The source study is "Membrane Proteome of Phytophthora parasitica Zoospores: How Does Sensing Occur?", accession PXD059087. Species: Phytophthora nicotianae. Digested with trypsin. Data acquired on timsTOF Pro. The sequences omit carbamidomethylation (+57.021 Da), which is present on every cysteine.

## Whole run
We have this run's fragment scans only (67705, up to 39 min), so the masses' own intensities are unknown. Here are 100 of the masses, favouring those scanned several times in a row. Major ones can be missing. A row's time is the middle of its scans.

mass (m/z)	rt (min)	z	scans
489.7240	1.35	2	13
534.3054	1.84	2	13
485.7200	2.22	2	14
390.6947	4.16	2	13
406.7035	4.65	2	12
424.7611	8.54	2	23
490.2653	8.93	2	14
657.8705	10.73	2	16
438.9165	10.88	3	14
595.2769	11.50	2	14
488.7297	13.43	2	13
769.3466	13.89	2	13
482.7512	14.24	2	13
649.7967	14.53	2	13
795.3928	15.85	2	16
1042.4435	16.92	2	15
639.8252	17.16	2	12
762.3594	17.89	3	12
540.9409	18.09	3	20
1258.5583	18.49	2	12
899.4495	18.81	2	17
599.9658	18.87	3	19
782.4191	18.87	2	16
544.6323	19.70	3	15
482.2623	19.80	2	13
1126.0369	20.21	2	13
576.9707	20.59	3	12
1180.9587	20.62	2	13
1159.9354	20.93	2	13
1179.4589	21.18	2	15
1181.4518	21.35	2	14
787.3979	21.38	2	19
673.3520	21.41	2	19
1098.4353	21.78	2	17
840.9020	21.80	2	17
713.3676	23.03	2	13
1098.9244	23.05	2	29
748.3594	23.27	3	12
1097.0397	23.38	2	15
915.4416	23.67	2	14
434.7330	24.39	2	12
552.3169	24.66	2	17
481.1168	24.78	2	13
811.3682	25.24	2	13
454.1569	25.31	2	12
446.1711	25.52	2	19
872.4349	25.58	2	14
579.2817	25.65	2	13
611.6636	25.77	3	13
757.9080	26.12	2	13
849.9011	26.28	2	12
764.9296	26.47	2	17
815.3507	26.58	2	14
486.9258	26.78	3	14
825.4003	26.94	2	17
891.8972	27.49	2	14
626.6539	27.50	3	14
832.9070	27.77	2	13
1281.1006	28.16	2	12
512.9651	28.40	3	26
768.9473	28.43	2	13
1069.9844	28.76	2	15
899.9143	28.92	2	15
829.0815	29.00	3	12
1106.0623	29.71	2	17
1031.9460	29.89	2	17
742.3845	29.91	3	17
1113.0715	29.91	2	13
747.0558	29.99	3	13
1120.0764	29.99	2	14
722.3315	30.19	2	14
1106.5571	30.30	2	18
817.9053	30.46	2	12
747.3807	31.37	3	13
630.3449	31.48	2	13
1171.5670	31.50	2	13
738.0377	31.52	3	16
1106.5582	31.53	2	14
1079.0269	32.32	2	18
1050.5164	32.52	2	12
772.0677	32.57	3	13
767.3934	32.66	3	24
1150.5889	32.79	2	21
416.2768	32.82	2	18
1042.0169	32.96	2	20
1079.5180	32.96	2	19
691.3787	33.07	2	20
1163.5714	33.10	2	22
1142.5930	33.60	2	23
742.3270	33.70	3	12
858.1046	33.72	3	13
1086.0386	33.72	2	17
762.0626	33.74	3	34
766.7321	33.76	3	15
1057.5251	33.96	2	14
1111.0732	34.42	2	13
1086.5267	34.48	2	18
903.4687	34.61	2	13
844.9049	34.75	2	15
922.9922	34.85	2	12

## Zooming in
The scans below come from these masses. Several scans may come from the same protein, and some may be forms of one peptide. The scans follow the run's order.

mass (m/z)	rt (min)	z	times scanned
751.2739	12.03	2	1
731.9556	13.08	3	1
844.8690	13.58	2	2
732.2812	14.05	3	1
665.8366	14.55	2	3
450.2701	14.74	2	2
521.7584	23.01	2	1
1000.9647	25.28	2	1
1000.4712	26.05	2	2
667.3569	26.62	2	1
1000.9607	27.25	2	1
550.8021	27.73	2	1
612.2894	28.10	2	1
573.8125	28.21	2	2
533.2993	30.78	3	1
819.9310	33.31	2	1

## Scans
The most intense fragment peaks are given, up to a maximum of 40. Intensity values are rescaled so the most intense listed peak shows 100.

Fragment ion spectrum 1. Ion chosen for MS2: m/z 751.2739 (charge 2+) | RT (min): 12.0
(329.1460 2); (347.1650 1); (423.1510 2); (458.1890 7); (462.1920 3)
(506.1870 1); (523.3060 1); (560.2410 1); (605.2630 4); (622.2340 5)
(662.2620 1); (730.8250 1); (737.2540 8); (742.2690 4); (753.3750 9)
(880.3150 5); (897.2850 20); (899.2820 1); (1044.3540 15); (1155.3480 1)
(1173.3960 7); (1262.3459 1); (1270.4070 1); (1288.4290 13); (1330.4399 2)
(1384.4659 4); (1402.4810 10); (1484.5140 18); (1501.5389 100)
Top hit: VNDEFCDCDDGR, confident
Annotated peaks:
(329.1460 2) <b3>; (347.1650 1) <y3>; (423.1510 2) <unknown>; (458.1890 7) <b4>; (462.1920 3) <y4>
(506.1870 1) <int(NDEF)>; (523.3060 1) <unknown>; (560.2410 1) <unknown>; (605.2630 4) <b5>; (622.2340 5) <y5>
(662.2620 1) <unknown>; (730.8250 1) <unknown>; (737.2540 8) <y6>; (742.2690 4) <precursor-18(2+)>; (753.3750 9) <unknown>
(880.3150 5) <b7>; (897.2850 20) <y7>; (899.2820 1) <unknown>; (1044.3540 15) <y8>; (1155.3480 1) <unknown>
(1173.3960 7) <y9>; (1262.3459 1) <unknown>; (1270.4070 1) <b10>; (1288.4290 13) <y10>; (1330.4399 2) <unknown>
(1384.4659 4) <y11-18>; (1402.4810 10) <y11>; (1484.5140 18) <unknown>; (1501.5389 100) <precursor>

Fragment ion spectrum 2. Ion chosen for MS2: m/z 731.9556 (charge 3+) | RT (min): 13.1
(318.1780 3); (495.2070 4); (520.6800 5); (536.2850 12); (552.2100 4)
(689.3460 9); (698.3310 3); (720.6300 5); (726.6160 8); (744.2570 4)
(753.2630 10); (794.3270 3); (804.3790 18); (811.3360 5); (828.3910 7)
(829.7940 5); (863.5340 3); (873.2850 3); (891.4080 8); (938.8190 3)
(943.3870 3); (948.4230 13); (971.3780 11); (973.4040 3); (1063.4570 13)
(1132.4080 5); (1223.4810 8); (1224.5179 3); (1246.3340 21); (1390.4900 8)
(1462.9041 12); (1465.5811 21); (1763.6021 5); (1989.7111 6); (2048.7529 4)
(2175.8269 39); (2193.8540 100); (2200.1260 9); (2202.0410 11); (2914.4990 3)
Top hit: IHDGICDCCDGSDEEINGK, confident
Annotated peaks:
(318.1780 3) <y3>; (495.2070 4) <unknown>; (520.6800 5) <unknown>; (536.2850 12) <b5>; (552.2100 4) <unknown>
(689.3460 9) <y6>; (698.3310 3) <unknown>; (720.6300 5) <unknown>; (726.6160 8) <unknown>; (744.2570 4) <b13-18(2+)>
(753.2630 10) <b13(2+)>; (794.3270 3) <unknown>; (804.3790 18) <y7>; (811.3360 5) <b7>; (828.3910 7) <unknown>
(829.7940 5) <y14(2+)>; (863.5340 3) <unknown>; (873.2850 3) <b15-18(2+)>; (891.4080 8) <y8>; (938.8190 3) <unknown>
(943.3870 3) <unknown>; (948.4230 13) <y9>; (971.3780 11) <b8>; (973.4040 3) <unknown>; (1063.4570 13) <y10>
(1132.4080 5) <unknown>; (1223.4810 8) <y11>; (1224.5179 3) <unknown>; (1246.3340 21) <unknown>; (1390.4900 8) <b12>
(1462.9041 12) <unknown>; (1465.5811 21) <unknown>; (1763.6021 5) <b15>; (1989.7111 6) <unknown>; (2048.7529 4) <unknown>
(2175.8269 39) <unknown>; (2193.8540 100) <precursor>; (2200.1260 9) <unknown>; (2202.0410 11) <unknown>; (2914.4990 3) <unknown>

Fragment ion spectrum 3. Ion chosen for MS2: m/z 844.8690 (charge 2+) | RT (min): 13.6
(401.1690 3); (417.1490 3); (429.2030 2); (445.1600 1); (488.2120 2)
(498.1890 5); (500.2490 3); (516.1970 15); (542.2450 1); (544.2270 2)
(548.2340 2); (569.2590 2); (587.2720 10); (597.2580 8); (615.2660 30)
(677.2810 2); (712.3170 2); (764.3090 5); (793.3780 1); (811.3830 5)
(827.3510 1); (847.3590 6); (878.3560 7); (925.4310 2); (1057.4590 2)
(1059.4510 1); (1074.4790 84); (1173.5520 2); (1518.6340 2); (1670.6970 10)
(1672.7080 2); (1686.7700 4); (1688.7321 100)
Top hit: VADDDVPVNSEEDER, confident
Annotated peaks:
(401.1690 3) <b4>; (417.1490 3) <unknown>; (429.2030 2) <unknown>; (445.1600 1) <int(DDDV)>; (488.2120 2) <unknown>
(498.1890 5) <b5-18>; (500.2490 3) <unknown>; (516.1970 15) <b5>; (542.2450 1) <unknown>; (544.2270 2) <unknown>
(548.2340 2) <y4>; (569.2590 2) <unknown>; (587.2720 10) <y10(2+)>; (597.2580 8) <b6-18>; (615.2660 30) <b6>
(677.2810 2) <y5>; (712.3170 2) <b7>; (764.3090 5) <y6>; (793.3780 1) <b8-18>; (811.3830 5) <b8>
(827.3510 1) <unknown>; (847.3590 6) <unknown>; (878.3560 7) <y7>; (925.4310 2) <b9>; (1057.4590 2) <y9-17>
(1059.4510 1) <unknown>; (1074.4790 84) <y9>; (1173.5520 2) <y10>; (1518.6340 2) <y13>; (1670.6970 10) <unknown>
(1672.7080 2) <unknown>; (1686.7700 4) <unknown>; (1688.7321 100) <precursor>

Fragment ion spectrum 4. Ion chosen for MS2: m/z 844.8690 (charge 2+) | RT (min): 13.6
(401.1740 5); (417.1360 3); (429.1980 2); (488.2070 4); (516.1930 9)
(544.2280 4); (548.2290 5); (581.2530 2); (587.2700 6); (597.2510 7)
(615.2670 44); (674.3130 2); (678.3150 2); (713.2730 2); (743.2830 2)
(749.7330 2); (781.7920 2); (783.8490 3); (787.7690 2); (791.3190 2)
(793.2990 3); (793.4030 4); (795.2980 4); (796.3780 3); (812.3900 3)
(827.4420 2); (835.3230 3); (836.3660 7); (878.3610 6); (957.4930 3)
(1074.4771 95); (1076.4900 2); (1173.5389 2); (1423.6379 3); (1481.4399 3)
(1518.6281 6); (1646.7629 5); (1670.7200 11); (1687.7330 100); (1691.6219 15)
Same precursor as scan 3 and at about the same time. The peaks in common include scan 3's b5, b6, y4, y7, y9, y10, y10(2+) and y13.
Top hit: VADDDVPVNSEEDER, probable
Annotated peaks:
(401.1740 5) <b4>; (417.1360 3) <unknown>; (429.1980 2) <unknown>; (488.2070 4) <unknown>; (516.1930 9) <b5>
(544.2280 4) <unknown>; (548.2290 5) <y4>; (581.2530 2) <unknown>; (587.2700 6) <y10(2+)>; (597.2510 7) <b6-18>
(615.2670 44) <b6>; (674.3130 2) <unknown>; (678.3150 2) <unknown>; (713.2730 2) <unknown>; (743.2830 2) <unknown>
(749.7330 2) <unknown>; (781.7920 2) <unknown>; (783.8490 3) <unknown>; (787.7690 2) <unknown>; (791.3190 2) <unknown>
(793.2990 3) <unknown>; (793.4030 4) <unknown>; (795.2980 4) <unknown>; (796.3780 3) <unknown>; (812.3900 3) <unknown>
(827.4420 2) <unknown>; (835.3230 3) <unknown>; (836.3660 7) <precursor-17(2+)>; (878.3610 6) <y7>; (957.4930 3) <unknown>
(1074.4771 95) <y9>; (1076.4900 2) <unknown>; (1173.5389 2) <y10>; (1423.6379 3) <unknown>; (1481.4399 3) <unknown>
(1518.6281 6) <y13>; (1646.7629 5) <unknown>; (1670.7200 11) <unknown>; (1687.7330 100) <unknown>; (1691.6219 15) <unknown>

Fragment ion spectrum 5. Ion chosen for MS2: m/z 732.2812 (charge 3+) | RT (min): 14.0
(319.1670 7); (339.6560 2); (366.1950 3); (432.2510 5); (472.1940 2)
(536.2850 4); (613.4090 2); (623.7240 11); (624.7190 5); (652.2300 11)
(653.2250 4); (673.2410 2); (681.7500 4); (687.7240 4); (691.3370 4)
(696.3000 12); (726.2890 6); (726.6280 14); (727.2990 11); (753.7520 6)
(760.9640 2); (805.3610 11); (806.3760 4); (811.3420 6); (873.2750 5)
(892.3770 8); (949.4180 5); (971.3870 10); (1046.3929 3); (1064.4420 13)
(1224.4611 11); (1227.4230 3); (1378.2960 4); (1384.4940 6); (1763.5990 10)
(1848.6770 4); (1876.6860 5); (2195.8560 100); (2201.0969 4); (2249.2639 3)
Compared with scan 2, the neutral mass is about 0.98 Da heavier. The peaks in common include scan 2's b5, b7, b8 and b15. Shifted by that mass: that scan's y7 to 805.36, y8 to 892.38, y9 to 949.42, y10 to 1064.44, y11 to 1224.46.
Top hit: IHDGICDCCDGSDEEIN(+0.98)GK, probable
Annotated peaks:
(319.1670 7) <y3>; (339.6560 2) <b6-18(2+)>; (366.1950 3) <unknown>; (432.2510 5) <y4>; (472.1940 2) <unknown>
(536.2850 4) <b5>; (613.4090 2) <unknown>; (623.7240 11) <b10(2+)>; (624.7190 5) <unknown>; (652.2300 11) <b11(2+)>
(653.2250 4) <unknown>; (673.2410 2) <unknown>; (681.7500 4) <unknown>; (687.7240 4) <unknown>; (691.3370 4) <unknown>
(696.3000 12) <b6>; (726.2890 6) <precursor-18(3+)>; (726.6280 14) <precursor-18(3+) M+1>; (727.2990 11) <unknown>; (753.7520 6) <unknown>
(760.9640 2) <unknown>; (805.3610 11) <y7>; (806.3760 4) <unknown>; (811.3420 6) <b7>; (873.2750 5) <unknown>
(892.3770 8) <y8>; (949.4180 5) <y9>; (971.3870 10) <b8>; (1046.3929 3) <unknown>; (1064.4420 13) <y10>
(1224.4611 11) <y11>; (1227.4230 3) <unknown>; (1378.2960 4) <unknown>; (1384.4940 6) <y12>; (1763.5990 10) <b15>
(1848.6770 4) <unknown>; (1876.6860 5) <b16>; (2195.8560 100) <unknown>; (2201.0969 4) <unknown>; (2249.2639 3) <unknown>

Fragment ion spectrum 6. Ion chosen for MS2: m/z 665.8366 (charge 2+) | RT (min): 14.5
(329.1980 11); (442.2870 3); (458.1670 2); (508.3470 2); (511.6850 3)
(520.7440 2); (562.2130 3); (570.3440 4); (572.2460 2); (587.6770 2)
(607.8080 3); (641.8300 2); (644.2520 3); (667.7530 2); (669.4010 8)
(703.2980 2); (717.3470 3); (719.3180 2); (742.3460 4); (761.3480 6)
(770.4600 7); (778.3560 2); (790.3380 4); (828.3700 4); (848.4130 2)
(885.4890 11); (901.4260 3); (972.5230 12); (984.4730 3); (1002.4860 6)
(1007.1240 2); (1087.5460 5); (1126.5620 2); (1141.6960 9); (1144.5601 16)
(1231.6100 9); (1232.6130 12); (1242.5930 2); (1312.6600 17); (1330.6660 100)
Top hit: VSGDSDTVQIGPR, confident
Annotated peaks:
(329.1980 11) <y3>; (442.2870 3) <y4>; (458.1670 2) <unknown>; (508.3470 2) <unknown>; (511.6850 3) <unknown>
(520.7440 2) <unknown>; (562.2130 3) <unknown>; (570.3440 4) <y5>; (572.2460 2) <unknown>; (587.6770 2) <unknown>
(607.8080 3) <unknown>; (641.8300 2) <unknown>; (644.2520 3) <b7-18>; (667.7530 2) <unknown>; (669.4010 8) <y6>
(703.2980 2) <unknown>; (717.3470 3) <unknown>; (719.3180 2) <unknown>; (742.3460 4) <unknown>; (761.3480 6) <b8>
(770.4600 7) <y7>; (778.3560 2) <unknown>; (790.3380 4) <unknown>; (828.3700 4) <unknown>; (848.4130 2) <unknown>
(885.4890 11) <y8>; (901.4260 3) <unknown>; (972.5230 12) <y9>; (984.4730 3) <b10-18>; (1002.4860 6) <b10>
(1007.1240 2) <unknown>; (1087.5460 5) <y10>; (1126.5620 2) <y11-18>; (1141.6960 9) <unknown>; (1144.5601 16) <y11>
(1231.6100 9) <y12>; (1232.6130 12) <y12 M+1>; (1242.5930 2) <unknown>; (1312.6600 17) <unknown>; (1330.6660 100) <unknown>

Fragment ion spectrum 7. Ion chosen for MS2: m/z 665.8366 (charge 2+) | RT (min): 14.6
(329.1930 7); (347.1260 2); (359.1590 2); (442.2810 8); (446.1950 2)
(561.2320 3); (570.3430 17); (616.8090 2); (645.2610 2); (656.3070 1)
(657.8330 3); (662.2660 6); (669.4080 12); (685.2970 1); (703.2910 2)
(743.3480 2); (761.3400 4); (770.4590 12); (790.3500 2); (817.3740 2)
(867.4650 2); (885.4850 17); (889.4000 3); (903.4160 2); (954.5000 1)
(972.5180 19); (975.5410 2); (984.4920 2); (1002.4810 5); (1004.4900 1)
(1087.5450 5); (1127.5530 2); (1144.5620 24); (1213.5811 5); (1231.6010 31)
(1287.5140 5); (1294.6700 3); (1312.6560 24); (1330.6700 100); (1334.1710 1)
The same precursor as scan 6 and at about the same time. Shared peaks include scan 6's y5, y6, y7, y8, y9, y10, y11 and y12.
Top hit: VSGDSDTVQIGPR, confident
Annotated peaks:
(329.1930 7) <y3>; (347.1260 2) <unknown>; (359.1590 2) <b4>; (442.2810 8) <y4>; (446.1950 2) <b5>
(561.2320 3) <unknown>; (570.3430 17) <y5>; (616.8090 2) <unknown>; (645.2610 2) <unknown>; (656.3070 1) <unknown>
(657.8330 3) <unknown>; (662.2660 6) <b7>; (669.4080 12) <y6>; (685.2970 1) <unknown>; (703.2910 2) <unknown>
(743.3480 2) <unknown>; (761.3400 4) <b8>; (770.4590 12) <y7>; (790.3500 2) <unknown>; (817.3740 2) <unknown>
(867.4650 2) <y8-18>; (885.4850 17) <y8>; (889.4000 3) <b9>; (903.4160 2) <unknown>; (954.5000 1) <y9-18>
(972.5180 19) <y9>; (975.5410 2) <unknown>; (984.4920 2) <unknown>; (1002.4810 5) <b10>; (1004.4900 1) <unknown>
(1087.5450 5) <y10>; (1127.5530 2) <y11-17>; (1144.5620 24) <y11>; (1213.5811 5) <y12-18>; (1231.6010 31) <y12>
(1287.5140 5) <unknown>; (1294.6700 3) <unknown>; (1312.6560 24) <unknown>; (1330.6700 100) <precursor>; (1334.1710 1) <unknown>

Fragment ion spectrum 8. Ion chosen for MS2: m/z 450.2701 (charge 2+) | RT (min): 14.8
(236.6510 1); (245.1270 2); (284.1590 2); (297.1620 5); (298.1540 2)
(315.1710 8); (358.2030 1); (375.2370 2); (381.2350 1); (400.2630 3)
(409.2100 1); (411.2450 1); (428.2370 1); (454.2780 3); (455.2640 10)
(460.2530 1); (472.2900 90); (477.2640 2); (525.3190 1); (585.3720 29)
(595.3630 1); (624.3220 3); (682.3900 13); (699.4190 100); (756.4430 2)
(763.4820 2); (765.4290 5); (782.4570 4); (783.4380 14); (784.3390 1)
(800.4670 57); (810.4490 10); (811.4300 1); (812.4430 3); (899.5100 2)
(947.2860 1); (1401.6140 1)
Top hit: VTNLPISR, confident
Annotated peaks:
(236.6510 1) <y4(2+)>; (245.1270 2) <y2-17>; (284.1590 2) <unknown>; (297.1620 5) <unknown>; (298.1540 2) <unknown>
(315.1710 8) <b3>; (358.2030 1) <unknown>; (375.2370 2) <y3>; (381.2350 1) <unknown>; (400.2630 3) <unknown>
(409.2100 1) <unknown>; (411.2450 1) <unknown>; (428.2370 1) <unknown>; (454.2780 3) <y4-18>; (455.2640 10) <y4-17>
(460.2530 1) <unknown>; (472.2900 90) <y4>; (477.2640 2) <unknown>; (525.3190 1) <unknown>; (585.3720 29) <y5>
(595.3630 1) <unknown>; (624.3220 3) <unknown>; (682.3900 13) <y6-17>; (699.4190 100) <y6>; (756.4430 2) <unknown>
(763.4820 2) <unknown>; (765.4290 5) <unknown>; (782.4570 4) <y7-18>; (783.4380 14) <y7-17>; (784.3390 1) <unknown>
(800.4670 57) <y7>; (810.4490 10) <unknown>; (811.4300 1) <unknown>; (812.4430 3) <unknown>; (899.5100 2) <unknown>
(947.2860 1) <unknown>; (1401.6140 1) <unknown>

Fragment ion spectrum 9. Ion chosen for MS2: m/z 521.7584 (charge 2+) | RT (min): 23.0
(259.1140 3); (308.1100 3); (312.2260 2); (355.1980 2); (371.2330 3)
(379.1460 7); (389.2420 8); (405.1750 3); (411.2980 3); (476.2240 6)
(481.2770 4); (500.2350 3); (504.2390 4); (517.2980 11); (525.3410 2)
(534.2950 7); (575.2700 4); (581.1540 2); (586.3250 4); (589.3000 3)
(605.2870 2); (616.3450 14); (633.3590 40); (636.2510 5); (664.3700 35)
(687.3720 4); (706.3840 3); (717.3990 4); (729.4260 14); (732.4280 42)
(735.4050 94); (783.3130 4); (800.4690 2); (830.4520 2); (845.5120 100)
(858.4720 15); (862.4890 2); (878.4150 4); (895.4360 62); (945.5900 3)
Top hit: FCAFQEIK, confident
Annotated peaks:
(259.1140 3) <unknown>; (308.1100 3) <b2>; (312.2260 2) <unknown>; (355.1980 2) <unknown>; (371.2330 3) <y3-18>
(379.1460 7) <b3>; (389.2420 8) <y3>; (405.1750 3) <int(FQE)>; (411.2980 3) <unknown>; (476.2240 6) <unknown>
(481.2770 4) <unknown>; (500.2350 3) <unknown>; (504.2390 4) <unknown>; (517.2980 11) <y4>; (525.3410 2) <unknown>
(534.2950 7) <unknown>; (575.2700 4) <unknown>; (581.1540 2) <unknown>; (586.3250 4) <unknown>; (589.3000 3) <unknown>
(605.2870 2) <unknown>; (616.3450 14) <unknown>; (633.3590 40) <unknown>; (636.2510 5) <b5-18>; (664.3700 35) <y5>
(687.3720 4) <unknown>; (706.3840 3) <unknown>; (717.3990 4) <y6-18>; (729.4260 14) <unknown>; (732.4280 42) <unknown>
(735.4050 94) <y6>; (783.3130 4) <b6>; (800.4690 2) <unknown>; (830.4520 2) <unknown>; (845.5120 100) <unknown>
(858.4720 15) <unknown>; (862.4890 2) <unknown>; (878.4150 4) <y7-17>; (895.4360 62) <y7>; (945.5900 3) <unknown>
Probable co-eluting peptide: VVLVVNVSSK (2+), giving b4 411.30, y6 633.36, y7 732.43, y8 845.51

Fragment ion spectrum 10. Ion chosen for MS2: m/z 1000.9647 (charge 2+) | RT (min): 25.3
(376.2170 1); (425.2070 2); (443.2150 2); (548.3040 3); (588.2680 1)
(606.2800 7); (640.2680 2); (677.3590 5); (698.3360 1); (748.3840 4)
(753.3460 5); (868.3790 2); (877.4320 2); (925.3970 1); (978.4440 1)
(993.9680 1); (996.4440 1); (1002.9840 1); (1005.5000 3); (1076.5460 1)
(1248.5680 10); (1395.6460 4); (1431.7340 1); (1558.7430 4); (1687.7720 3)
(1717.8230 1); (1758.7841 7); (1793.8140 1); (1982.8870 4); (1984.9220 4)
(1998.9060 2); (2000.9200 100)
Top hit: EIAEYFN(+0.98)GAQEAETATQK, confident
Annotated peaks:
(376.2170 1) <y3>; (425.2070 2) <b4-18>; (443.2150 2) <b4>; (548.3040 3) <y5>; (588.2680 1) <b5-18>
(606.2800 7) <b5>; (640.2680 2) <unknown>; (677.3590 5) <y6>; (698.3360 1) <y13(2+)>; (748.3840 4) <y7>
(753.3460 5) <b6>; (868.3790 2) <b7>; (877.4320 2) <y8>; (925.3970 1) <b8>; (978.4440 1) <b9-18>
(993.9680 1) <unknown>; (996.4440 1) <b9>; (1002.9840 1) <unknown>; (1005.5000 3) <y9>; (1076.5460 1) <y10>
(1248.5680 10) <y12>; (1395.6460 4) <y13>; (1431.7340 1) <unknown>; (1558.7430 4) <unknown>; (1687.7720 3) <y15>
(1717.8230 1) <unknown>; (1758.7841 7) <y16>; (1793.8140 1) <unknown>; (1982.8870 4) <unknown>; (1984.9220 4) <unknown>
(1998.9060 2) <unknown>; (2000.9200 100) <precursor>

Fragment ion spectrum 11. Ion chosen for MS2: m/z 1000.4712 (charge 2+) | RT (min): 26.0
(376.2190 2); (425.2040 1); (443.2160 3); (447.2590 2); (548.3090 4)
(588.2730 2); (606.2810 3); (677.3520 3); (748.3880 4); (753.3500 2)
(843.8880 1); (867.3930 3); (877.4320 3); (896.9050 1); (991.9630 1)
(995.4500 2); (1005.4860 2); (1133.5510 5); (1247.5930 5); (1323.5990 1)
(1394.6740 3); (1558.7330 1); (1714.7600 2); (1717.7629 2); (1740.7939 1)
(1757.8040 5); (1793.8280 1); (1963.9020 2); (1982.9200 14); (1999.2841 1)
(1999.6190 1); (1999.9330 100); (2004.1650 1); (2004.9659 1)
Compared with scan 10, this peptide measures about 0.99 Da lighter. The peaks in common include that scan's b5, b6, y3, y5, y6, y7, y8 and y9. Moved by the same mass: scan 10's b7 to 867.39, b9 to 995.45, y12 to 1247.59, y13 to 1394.67, y16 to 1757.80.
Top hit: EIAEYFNGAQEAETATQK, confident
Annotated peaks:
(376.2190 2) <y3>; (425.2040 1) <b4-18>; (443.2160 3) <b4>; (447.2590 2) <y4>; (548.3090 4) <y5>
(588.2730 2) <b5-18>; (606.2810 3) <b5>; (677.3520 3) <y6>; (748.3880 4) <y7>; (753.3500 2) <b6>
(843.8880 1) <y15(2+)>; (867.3930 3) <b7>; (877.4320 3) <y8>; (896.9050 1) <unknown>; (991.9630 1) <precursor-17(2+)>
(995.4500 2) <b9>; (1005.4860 2) <y9>; (1133.5510 5) <y11>; (1247.5930 5) <y12>; (1323.5990 1) <b12>
(1394.6740 3) <y13>; (1558.7330 1) <unknown>; (1714.7600 2) <unknown>; (1717.7629 2) <unknown>; (1740.7939 1) <y16-17>
(1757.8040 5) <y16>; (1793.8280 1) <unknown>; (1963.9020 2) <unknown>; (1982.9200 14) <unknown>; (1999.2841 1) <unknown>
(1999.6190 1) <unknown>; (1999.9330 100) <precursor>; (2004.1650 1) <unknown>; (2004.9659 1) <unknown>

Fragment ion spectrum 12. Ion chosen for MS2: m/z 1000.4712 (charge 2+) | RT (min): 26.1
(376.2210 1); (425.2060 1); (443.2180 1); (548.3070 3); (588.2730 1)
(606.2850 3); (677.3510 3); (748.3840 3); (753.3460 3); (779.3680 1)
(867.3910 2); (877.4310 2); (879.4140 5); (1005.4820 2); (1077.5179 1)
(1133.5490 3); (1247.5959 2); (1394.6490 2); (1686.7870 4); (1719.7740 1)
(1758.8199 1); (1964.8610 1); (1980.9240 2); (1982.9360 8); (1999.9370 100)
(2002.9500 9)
Same precursor as scan 11 and at about the same time. Recurring here: that scan's y5, y6, y7, y8, y9, y11, y12 and y13.
Top hit: EIAEYFNGAQEAETATQK, confident
Annotated peaks:
(376.2210 1) <y3>; (425.2060 1) <b4-18>; (443.2180 1) <b4>; (548.3070 3) <y5>; (588.2730 1) <b5-18>
(606.2850 3) <b5>; (677.3510 3) <y6>; (748.3840 3) <y7>; (753.3460 3) <b6>; (779.3680 1) <y14(2+)>
(867.3910 2) <b7>; (877.4310 2) <y8>; (879.4140 5) <y16(2+)>; (1005.4820 2) <y9>; (1077.5179 1) <unknown>
(1133.5490 3) <y11>; (1247.5959 2) <y12>; (1394.6490 2) <y13>; (1686.7870 4) <y15>; (1719.7740 1) <unknown>
(1758.8199 1) <unknown>; (1964.8610 1) <unknown>; (1980.9240 2) <unknown>; (1982.9360 8) <unknown>; (1999.9370 100) <precursor>
(2002.9500 9) <unknown>

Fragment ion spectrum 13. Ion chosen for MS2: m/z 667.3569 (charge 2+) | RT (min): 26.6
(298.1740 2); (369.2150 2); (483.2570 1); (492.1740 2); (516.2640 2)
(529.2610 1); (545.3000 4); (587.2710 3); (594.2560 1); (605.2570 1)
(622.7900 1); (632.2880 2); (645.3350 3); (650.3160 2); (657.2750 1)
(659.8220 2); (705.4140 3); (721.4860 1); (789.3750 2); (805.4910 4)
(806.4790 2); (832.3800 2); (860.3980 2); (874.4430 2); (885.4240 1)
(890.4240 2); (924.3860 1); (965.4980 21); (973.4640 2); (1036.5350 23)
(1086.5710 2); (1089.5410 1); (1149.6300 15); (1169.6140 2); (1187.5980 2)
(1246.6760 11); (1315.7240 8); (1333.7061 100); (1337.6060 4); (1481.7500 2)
Top hit: SPLACTTEILTK, confident
Annotated peaks:
(298.1740 2) <b3>; (369.2150 2) <b4>; (483.2570 1) <y8(2+)>; (492.1740 2) <int(CTTE)>; (516.2640 2) <unknown>
(529.2610 1) <unknown>; (545.3000 4) <unknown>; (587.2710 3) <unknown>; (594.2560 1) <unknown>; (605.2570 1) <unknown>
(622.7900 1) <unknown>; (632.2880 2) <unknown>; (645.3350 3) <unknown>; (650.3160 2) <unknown>; (657.2750 1) <unknown>
(659.8220 2) <unknown>; (705.4140 3) <unknown>; (721.4860 1) <unknown>; (789.3750 2) <unknown>; (805.4910 4) <unknown>
(806.4790 2) <unknown>; (832.3800 2) <unknown>; (860.3980 2) <b8>; (874.4430 2) <unknown>; (885.4240 1) <unknown>
(890.4240 2) <unknown>; (924.3860 1) <unknown>; (965.4980 21) <y8>; (973.4640 2) <b9>; (1036.5350 23) <y9>
(1086.5710 2) <b10>; (1089.5410 1) <unknown>; (1149.6300 15) <y10>; (1169.6140 2) <unknown>; (1187.5980 2) <b11>
(1246.6760 11) <y11>; (1315.7240 8) <unknown>; (1333.7061 100) <precursor>; (1337.6060 4) <unknown>; (1481.7500 2) <unknown>

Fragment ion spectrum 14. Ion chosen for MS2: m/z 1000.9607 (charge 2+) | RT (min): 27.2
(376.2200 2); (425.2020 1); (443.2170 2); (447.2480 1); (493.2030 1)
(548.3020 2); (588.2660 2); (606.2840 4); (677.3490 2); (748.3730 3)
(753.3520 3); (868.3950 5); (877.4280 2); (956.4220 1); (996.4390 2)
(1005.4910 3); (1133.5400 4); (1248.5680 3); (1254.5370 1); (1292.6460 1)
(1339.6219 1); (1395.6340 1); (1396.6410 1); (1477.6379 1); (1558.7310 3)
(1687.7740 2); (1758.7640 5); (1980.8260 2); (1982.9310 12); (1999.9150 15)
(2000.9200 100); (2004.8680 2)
Same precursor as scan 10, but 2 min later. Recurring here: that scan's y6, y7, y8, y9, y12, y13, y15 and y16.
Top hit: EIAEYFN(+0.98)GAQEAETATQK, confident
Annotated peaks:
(376.2200 2) <y3>; (425.2020 1) <b4-18>; (443.2170 2) <b4>; (447.2480 1) <y4>; (493.2030 1) <unknown>
(548.3020 2) <y5>; (588.2660 2) <b5-18>; (606.2840 4) <b5>; (677.3490 2) <y6>; (748.3730 3) <y7>
(753.3520 3) <b6>; (868.3950 5) <unknown>; (877.4280 2) <y8>; (956.4220 1) <unknown>; (996.4390 2) <b9>
(1005.4910 3) <y9>; (1133.5400 4) <y11>; (1248.5680 3) <y12>; (1254.5370 1) <unknown>; (1292.6460 1) <unknown>
(1339.6219 1) <unknown>; (1395.6340 1) <y13>; (1396.6410 1) <y13 M+1>; (1477.6379 1) <unknown>; (1558.7310 3) <y14>
(1687.7740 2) <y15>; (1758.7640 5) <y16>; (1980.8260 2) <unknown>; (1982.9310 12) <unknown>; (1999.9150 15) <unknown>
(2000.9200 100) <precursor>; (2004.8680 2) <unknown>

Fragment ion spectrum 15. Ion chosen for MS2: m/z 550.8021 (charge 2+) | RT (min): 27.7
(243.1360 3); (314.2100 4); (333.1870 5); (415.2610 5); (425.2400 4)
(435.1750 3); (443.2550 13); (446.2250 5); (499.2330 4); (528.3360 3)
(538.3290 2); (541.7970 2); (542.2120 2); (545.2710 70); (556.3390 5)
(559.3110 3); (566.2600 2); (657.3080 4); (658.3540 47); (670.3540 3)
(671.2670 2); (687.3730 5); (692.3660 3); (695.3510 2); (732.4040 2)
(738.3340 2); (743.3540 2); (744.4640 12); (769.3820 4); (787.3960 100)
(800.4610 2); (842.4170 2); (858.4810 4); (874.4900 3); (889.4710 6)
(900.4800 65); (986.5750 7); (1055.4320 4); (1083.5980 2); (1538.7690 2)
Top hit: SLIELPDGTR, confident
Annotated peaks:
(243.1360 3) <int(IE)>; (314.2100 4) <b3>; (333.1870 5) <y3>; (415.2610 5) <unknown>; (425.2400 4) <b4-18>
(435.1750 3) <unknown>; (443.2550 13) <b4>; (446.2250 5) <unknown>; (499.2330 4) <unknown>; (528.3360 3) <unknown>
(538.3290 2) <b5-18>; (541.7970 2) <precursor-18(2+)>; (542.2120 2) <unknown>; (545.2710 70) <y5>; (556.3390 5) <b5>
(559.3110 3) <unknown>; (566.2600 2) <unknown>; (657.3080 4) <unknown>; (658.3540 47) <y6>; (670.3540 3) <unknown>
(671.2670 2) <unknown>; (687.3730 5) <unknown>; (692.3660 3) <unknown>; (695.3510 2) <unknown>; (732.4040 2) <unknown>
(738.3340 2) <unknown>; (743.3540 2) <unknown>; (744.4640 12) <unknown>; (769.3820 4) <y7-18>; (787.3960 100) <y7>
(800.4610 2) <unknown>; (842.4170 2) <unknown>; (858.4810 4) <unknown>; (874.4900 3) <unknown>; (889.4710 6) <unknown>
(900.4800 65) <y8>; (986.5750 7) <unknown>; (1055.4320 4) <unknown>; (1083.5980 2) <unknown>; (1538.7690 2) <unknown>

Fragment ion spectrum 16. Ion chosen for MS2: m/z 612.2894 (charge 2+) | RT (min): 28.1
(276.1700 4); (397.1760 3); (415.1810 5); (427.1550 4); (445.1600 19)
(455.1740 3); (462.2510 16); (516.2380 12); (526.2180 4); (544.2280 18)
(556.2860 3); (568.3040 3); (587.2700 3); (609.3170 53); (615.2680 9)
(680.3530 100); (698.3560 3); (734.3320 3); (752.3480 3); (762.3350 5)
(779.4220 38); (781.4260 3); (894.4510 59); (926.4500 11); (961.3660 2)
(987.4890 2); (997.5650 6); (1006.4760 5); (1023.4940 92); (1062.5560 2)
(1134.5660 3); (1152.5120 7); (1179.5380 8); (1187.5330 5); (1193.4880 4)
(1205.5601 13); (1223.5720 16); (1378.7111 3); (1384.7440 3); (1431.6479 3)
Top hit: AEEDVAFWTR, confident
Annotated peaks:
(276.1700 4) <y2>; (397.1760 3) <unknown>; (415.1810 5) <int(EDVA)>; (427.1550 4) <b4-18>; (445.1600 19) <b4>
(455.1740 3) <unknown>; (462.2510 16) <y3>; (516.2380 12) <unknown>; (526.2180 4) <b5-18>; (544.2280 18) <b5>
(556.2860 3) <unknown>; (568.3040 3) <unknown>; (587.2700 3) <a6>; (609.3170 53) <y4>; (615.2680 9) <b6>
(680.3530 100) <y5>; (698.3560 3) <unknown>; (734.3320 3) <unknown>; (752.3480 3) <unknown>; (762.3350 5) <b7>
(779.4220 38) <y6>; (781.4260 3) <unknown>; (894.4510 59) <y7>; (926.4500 11) <unknown>; (961.3660 2) <unknown>
(987.4890 2) <unknown>; (997.5650 6) <unknown>; (1006.4760 5) <y8-17>; (1023.4940 92) <y8>; (1062.5560 2) <unknown>
(1134.5660 3) <unknown>; (1152.5120 7) <unknown>; (1179.5380 8) <unknown>; (1187.5330 5) <unknown>; (1193.4880 4) <unknown>
(1205.5601 13) <unknown>; (1223.5720 16) <precursor>; (1378.7111 3) <unknown>; (1384.7440 3) <unknown>; (1431.6479 3) <unknown>

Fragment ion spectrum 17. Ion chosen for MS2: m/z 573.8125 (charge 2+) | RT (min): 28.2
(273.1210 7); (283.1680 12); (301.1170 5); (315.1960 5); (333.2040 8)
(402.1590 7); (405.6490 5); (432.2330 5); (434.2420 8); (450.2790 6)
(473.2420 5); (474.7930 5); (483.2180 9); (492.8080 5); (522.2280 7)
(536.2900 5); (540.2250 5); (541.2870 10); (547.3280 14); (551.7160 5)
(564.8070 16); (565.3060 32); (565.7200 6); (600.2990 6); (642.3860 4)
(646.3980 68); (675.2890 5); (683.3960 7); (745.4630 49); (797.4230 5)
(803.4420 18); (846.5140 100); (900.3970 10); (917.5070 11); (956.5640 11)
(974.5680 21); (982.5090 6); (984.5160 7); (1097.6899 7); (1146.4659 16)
Top hit: GDGATVVLTWK, confident
Annotated peaks:
(273.1210 7) <a4>; (283.1680 12) <unknown>; (301.1170 5) <b4>; (315.1960 5) <unknown>; (333.2040 8) <unknown>
(402.1590 7) <b5>; (405.6490 5) <unknown>; (432.2330 5) <unknown>; (434.2420 8) <y3>; (450.2790 6) <y8-18(2+)>
(473.2420 5) <unknown>; (474.7930 5) <unknown>; (483.2180 9) <b6-18>; (492.8080 5) <unknown>; (522.2280 7) <unknown>
(536.2900 5) <y10-18(2+)>; (540.2250 5) <unknown>; (541.2870 10) <unknown>; (547.3280 14) <y4>; (551.7160 5) <unknown>
(564.8070 16) <precursor-18(2+)>; (565.3060 32) <precursor-17(2+)>; (565.7200 6) <unknown>; (600.2990 6) <b7>; (642.3860 4) <unknown>
(646.3980 68) <y5>; (675.2890 5) <unknown>; (683.3960 7) <unknown>; (745.4630 49) <y6>; (797.4230 5) <unknown>
(803.4420 18) <unknown>; (846.5140 100) <y7>; (900.3970 10) <unknown>; (917.5070 11) <unknown>; (956.5640 11) <y9-18>
(974.5680 21) <y9>; (982.5090 6) <b10-18>; (984.5160 7) <unknown>; (1097.6899 7) <unknown>; (1146.4659 16) <unknown>

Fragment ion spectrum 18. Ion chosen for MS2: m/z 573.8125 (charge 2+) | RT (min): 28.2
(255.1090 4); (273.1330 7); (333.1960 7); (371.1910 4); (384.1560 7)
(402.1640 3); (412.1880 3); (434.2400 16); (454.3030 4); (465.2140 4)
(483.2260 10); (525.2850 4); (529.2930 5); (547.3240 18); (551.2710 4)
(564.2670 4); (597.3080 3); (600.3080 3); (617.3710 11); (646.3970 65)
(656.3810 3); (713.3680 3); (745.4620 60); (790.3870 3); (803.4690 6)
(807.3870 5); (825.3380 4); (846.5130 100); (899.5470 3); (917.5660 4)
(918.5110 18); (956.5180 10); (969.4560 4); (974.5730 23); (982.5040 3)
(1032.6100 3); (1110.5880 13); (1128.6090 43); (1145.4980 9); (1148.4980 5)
Same precursor as scan 17 and at about the same time. Shared peaks include scan 17's b5, b7, y3, y4, y5, y6, y7 and y9.
Top hit: GDGATVVLTWK, confident
Annotated peaks:
(255.1090 4) <unknown>; (273.1330 7) <unknown>; (333.1960 7) <y2>; (371.1910 4) <unknown>; (384.1560 7) <b5-18>
(402.1640 3) <b5>; (412.1880 3) <unknown>; (434.2400 16) <y3>; (454.3030 4) <unknown>; (465.2140 4) <unknown>
(483.2260 10) <b6-18>; (525.2850 4) <unknown>; (529.2930 5) <unknown>; (547.3240 18) <y4>; (551.2710 4) <unknown>
(564.2670 4) <unknown>; (597.3080 3) <unknown>; (600.3080 3) <b7>; (617.3710 11) <unknown>; (646.3970 65) <y5>
(656.3810 3) <unknown>; (713.3680 3) <unknown>; (745.4620 60) <y6>; (790.3870 3) <unknown>; (803.4690 6) <unknown>
(807.3870 5) <unknown>; (825.3380 4) <unknown>; (846.5130 100) <y7>; (899.5470 3) <y8-18>; (917.5660 4) <y8>
(918.5110 18) <unknown>; (956.5180 10) <unknown>; (969.4560 4) <unknown>; (974.5730 23) <y9>; (982.5040 3) <b10-18>
(1032.6100 3) <unknown>; (1110.5880 13) <unknown>; (1128.6090 43) <unknown>; (1145.4980 9) <unknown>; (1148.4980 5) <unknown>

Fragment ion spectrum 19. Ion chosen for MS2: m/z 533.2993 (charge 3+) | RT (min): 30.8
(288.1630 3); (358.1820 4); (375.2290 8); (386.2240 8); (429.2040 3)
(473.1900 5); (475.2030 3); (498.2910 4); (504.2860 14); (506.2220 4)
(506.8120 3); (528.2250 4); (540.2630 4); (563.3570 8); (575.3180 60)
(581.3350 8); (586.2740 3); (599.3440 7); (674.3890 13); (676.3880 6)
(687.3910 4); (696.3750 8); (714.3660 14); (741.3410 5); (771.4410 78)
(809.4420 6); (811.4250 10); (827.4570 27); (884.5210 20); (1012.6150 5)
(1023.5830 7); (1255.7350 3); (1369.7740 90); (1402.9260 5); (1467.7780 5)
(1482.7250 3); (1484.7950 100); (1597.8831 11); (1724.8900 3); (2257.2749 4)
Top hit: LDDELKLPVAESLR, confident
Annotated peaks:
(288.1630 3) <y5(2+)>; (358.1820 4) <unknown>; (375.2290 8) <unknown>; (386.2240 8) <y7(2+)>; (429.2040 3) <unknown>
(473.1900 5) <b4>; (475.2030 3) <unknown>; (498.2910 4) <y9-17(2+)>; (504.2860 14) <y4>; (506.2220 4) <unknown>
(506.8120 3) <y9(2+)>; (528.2250 4) <unknown>; (540.2630 4) <unknown>; (563.3570 8) <y10(2+)>; (575.3180 60) <y5>
(581.3350 8) <unknown>; (586.2740 3) <b5>; (599.3440 7) <unknown>; (674.3890 13) <y6>; (676.3880 6) <y12-18(2+)>
(687.3910 4) <unknown>; (696.3750 8) <unknown>; (714.3660 14) <b6>; (741.3410 5) <unknown>; (771.4410 78) <y7>
(809.4420 6) <b7-18>; (811.4250 10) <unknown>; (827.4570 27) <b7>; (884.5210 20) <y8>; (1012.6150 5) <y9>
(1023.5830 7) <b9>; (1255.7350 3) <unknown>; (1369.7740 90) <y12>; (1402.9260 5) <unknown>; (1467.7780 5) <y13-17>
(1482.7250 3) <unknown>; (1484.7950 100) <y13>; (1597.8831 11) <precursor>; (1724.8900 3) <unknown>; (2257.2749 4) <unknown>

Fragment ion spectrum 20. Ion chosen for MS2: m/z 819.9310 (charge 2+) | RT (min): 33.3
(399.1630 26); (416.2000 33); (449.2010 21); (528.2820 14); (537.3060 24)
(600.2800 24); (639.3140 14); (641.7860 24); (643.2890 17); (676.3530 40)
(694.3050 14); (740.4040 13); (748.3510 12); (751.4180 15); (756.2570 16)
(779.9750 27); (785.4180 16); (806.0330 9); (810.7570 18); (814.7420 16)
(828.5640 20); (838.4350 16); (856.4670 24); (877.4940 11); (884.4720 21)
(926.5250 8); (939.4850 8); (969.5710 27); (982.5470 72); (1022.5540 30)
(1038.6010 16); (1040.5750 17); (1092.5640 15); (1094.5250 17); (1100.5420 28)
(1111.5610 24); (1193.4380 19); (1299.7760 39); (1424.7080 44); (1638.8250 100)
Top hit: ITQNAEVVIADFYR, unlikely
Annotated peaks:
(399.1630 26) <unknown>; (416.2000 33) <unknown>; (449.2010 21) <unknown>; (528.2820 14) <b5>; (537.3060 24) <unknown>
(600.2800 24) <y4>; (639.3140 14) <b6-18>; (641.7860 24) <unknown>; (643.2890 17) <unknown>; (676.3530 40) <unknown>
(694.3050 14) <unknown>; (740.4040 13) <unknown>; (748.3510 12) <unknown>; (751.4180 15) <unknown>; (756.2570 16) <unknown>
(779.9750 27) <unknown>; (785.4180 16) <unknown>; (806.0330 9) <unknown>; (810.7570 18) <unknown>; (814.7420 16) <unknown>
(828.5640 20) <unknown>; (838.4350 16) <b8-17>; (856.4670 24) <unknown>; (877.4940 11) <unknown>; (884.4720 21) <unknown>
(926.5250 8) <unknown>; (939.4850 8) <unknown>; (969.5710 27) <unknown>; (982.5470 72) <y8>; (1022.5540 30) <b10-17>
(1038.6010 16) <unknown>; (1040.5750 17) <unknown>; (1092.5640 15) <unknown>; (1094.5250 17) <unknown>; (1100.5420 28) <unknown>
(1111.5610 24) <y9>; (1193.4380 19) <unknown>; (1299.7760 39) <unknown>; (1424.7080 44) <y12>; (1638.8250 100) <unknown>

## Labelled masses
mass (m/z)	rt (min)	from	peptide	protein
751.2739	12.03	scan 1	VNDEFCDCDDGR	Glucosidase 2 subunit beta (A0A0W8DL12)
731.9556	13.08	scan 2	IHDGICDCCDGSDEEINGK	Glucosidase 2 subunit beta (A0A0W8DL12)
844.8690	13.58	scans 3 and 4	VADDDVPVNSEEDER	Glucosidase 2 subunit beta (A0A0W8DL12)
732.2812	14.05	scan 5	IHDGICDCCDGSDEEIN(+0.98)GK	Glucosidase 2 subunit beta (A0A0W8DL12)
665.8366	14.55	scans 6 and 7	VSGDSDTVQIGPR	Myosin-2 (A0A0W8D498)
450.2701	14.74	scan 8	VTNLPISR	Glucosidase 2 subunit beta (A0A0W8DL12)
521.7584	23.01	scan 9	FCAFQEIK	Glucosidase 2 subunit beta (A0A0W8DL12)
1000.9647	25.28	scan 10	EIAEYFN(+0.98)GAQEAETATQK	Glucosidase 2 subunit beta (A0A0W8DL12)
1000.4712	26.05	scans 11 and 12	EIAEYFNGAQEAETATQK	Glucosidase 2 subunit beta (A0A0W8DL12)
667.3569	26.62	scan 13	SPLACTTEILTK	Glucosidase 2 subunit beta (A0A0W8DL12)
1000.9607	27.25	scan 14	EIAEYFN(+0.98)GAQEAETATQK	Glucosidase 2 subunit beta (A0A0W8DL12)
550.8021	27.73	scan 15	SLIELPDGTR	Glucosidase 2 subunit beta (A0A0W8DL12)
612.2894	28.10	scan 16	AEEDVAFWTR	Glucosidase 2 subunit beta (A0A0W8DL12)
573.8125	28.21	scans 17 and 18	GDGATVVLTWK	Myosin-2 (A0A0W8D498)
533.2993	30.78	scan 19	LDDELKLPVAESLR	Glucosidase 2 subunit beta (A0A0W8DL12)
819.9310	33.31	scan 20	ITQNAEVVIADFYR (only a guess)	Myosin-2 (A0A0W8D498), if the peptide is right

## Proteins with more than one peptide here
- Scans 1, 2, 3, 4, 5, 8, 9, 10, 11, 12, 13, 14, 15, 16 and 19: 10 peptides of Glucosidase 2 subunit beta (AM587_10014941, A0A0W8DL12). These scans cover residues 51-70, 103-121, 160-177, 248-262, 276-285, 429-442, 495-502 and 571-592 of its 594 residues.
- Scans 6, 7, 17 and 18: 2 peptides of Myosin-2 (AM588_10003770, A0A0W8D498). These scans cover residues 36-48 and 158-168 of its 211 residues. Scan 20 may belong here too.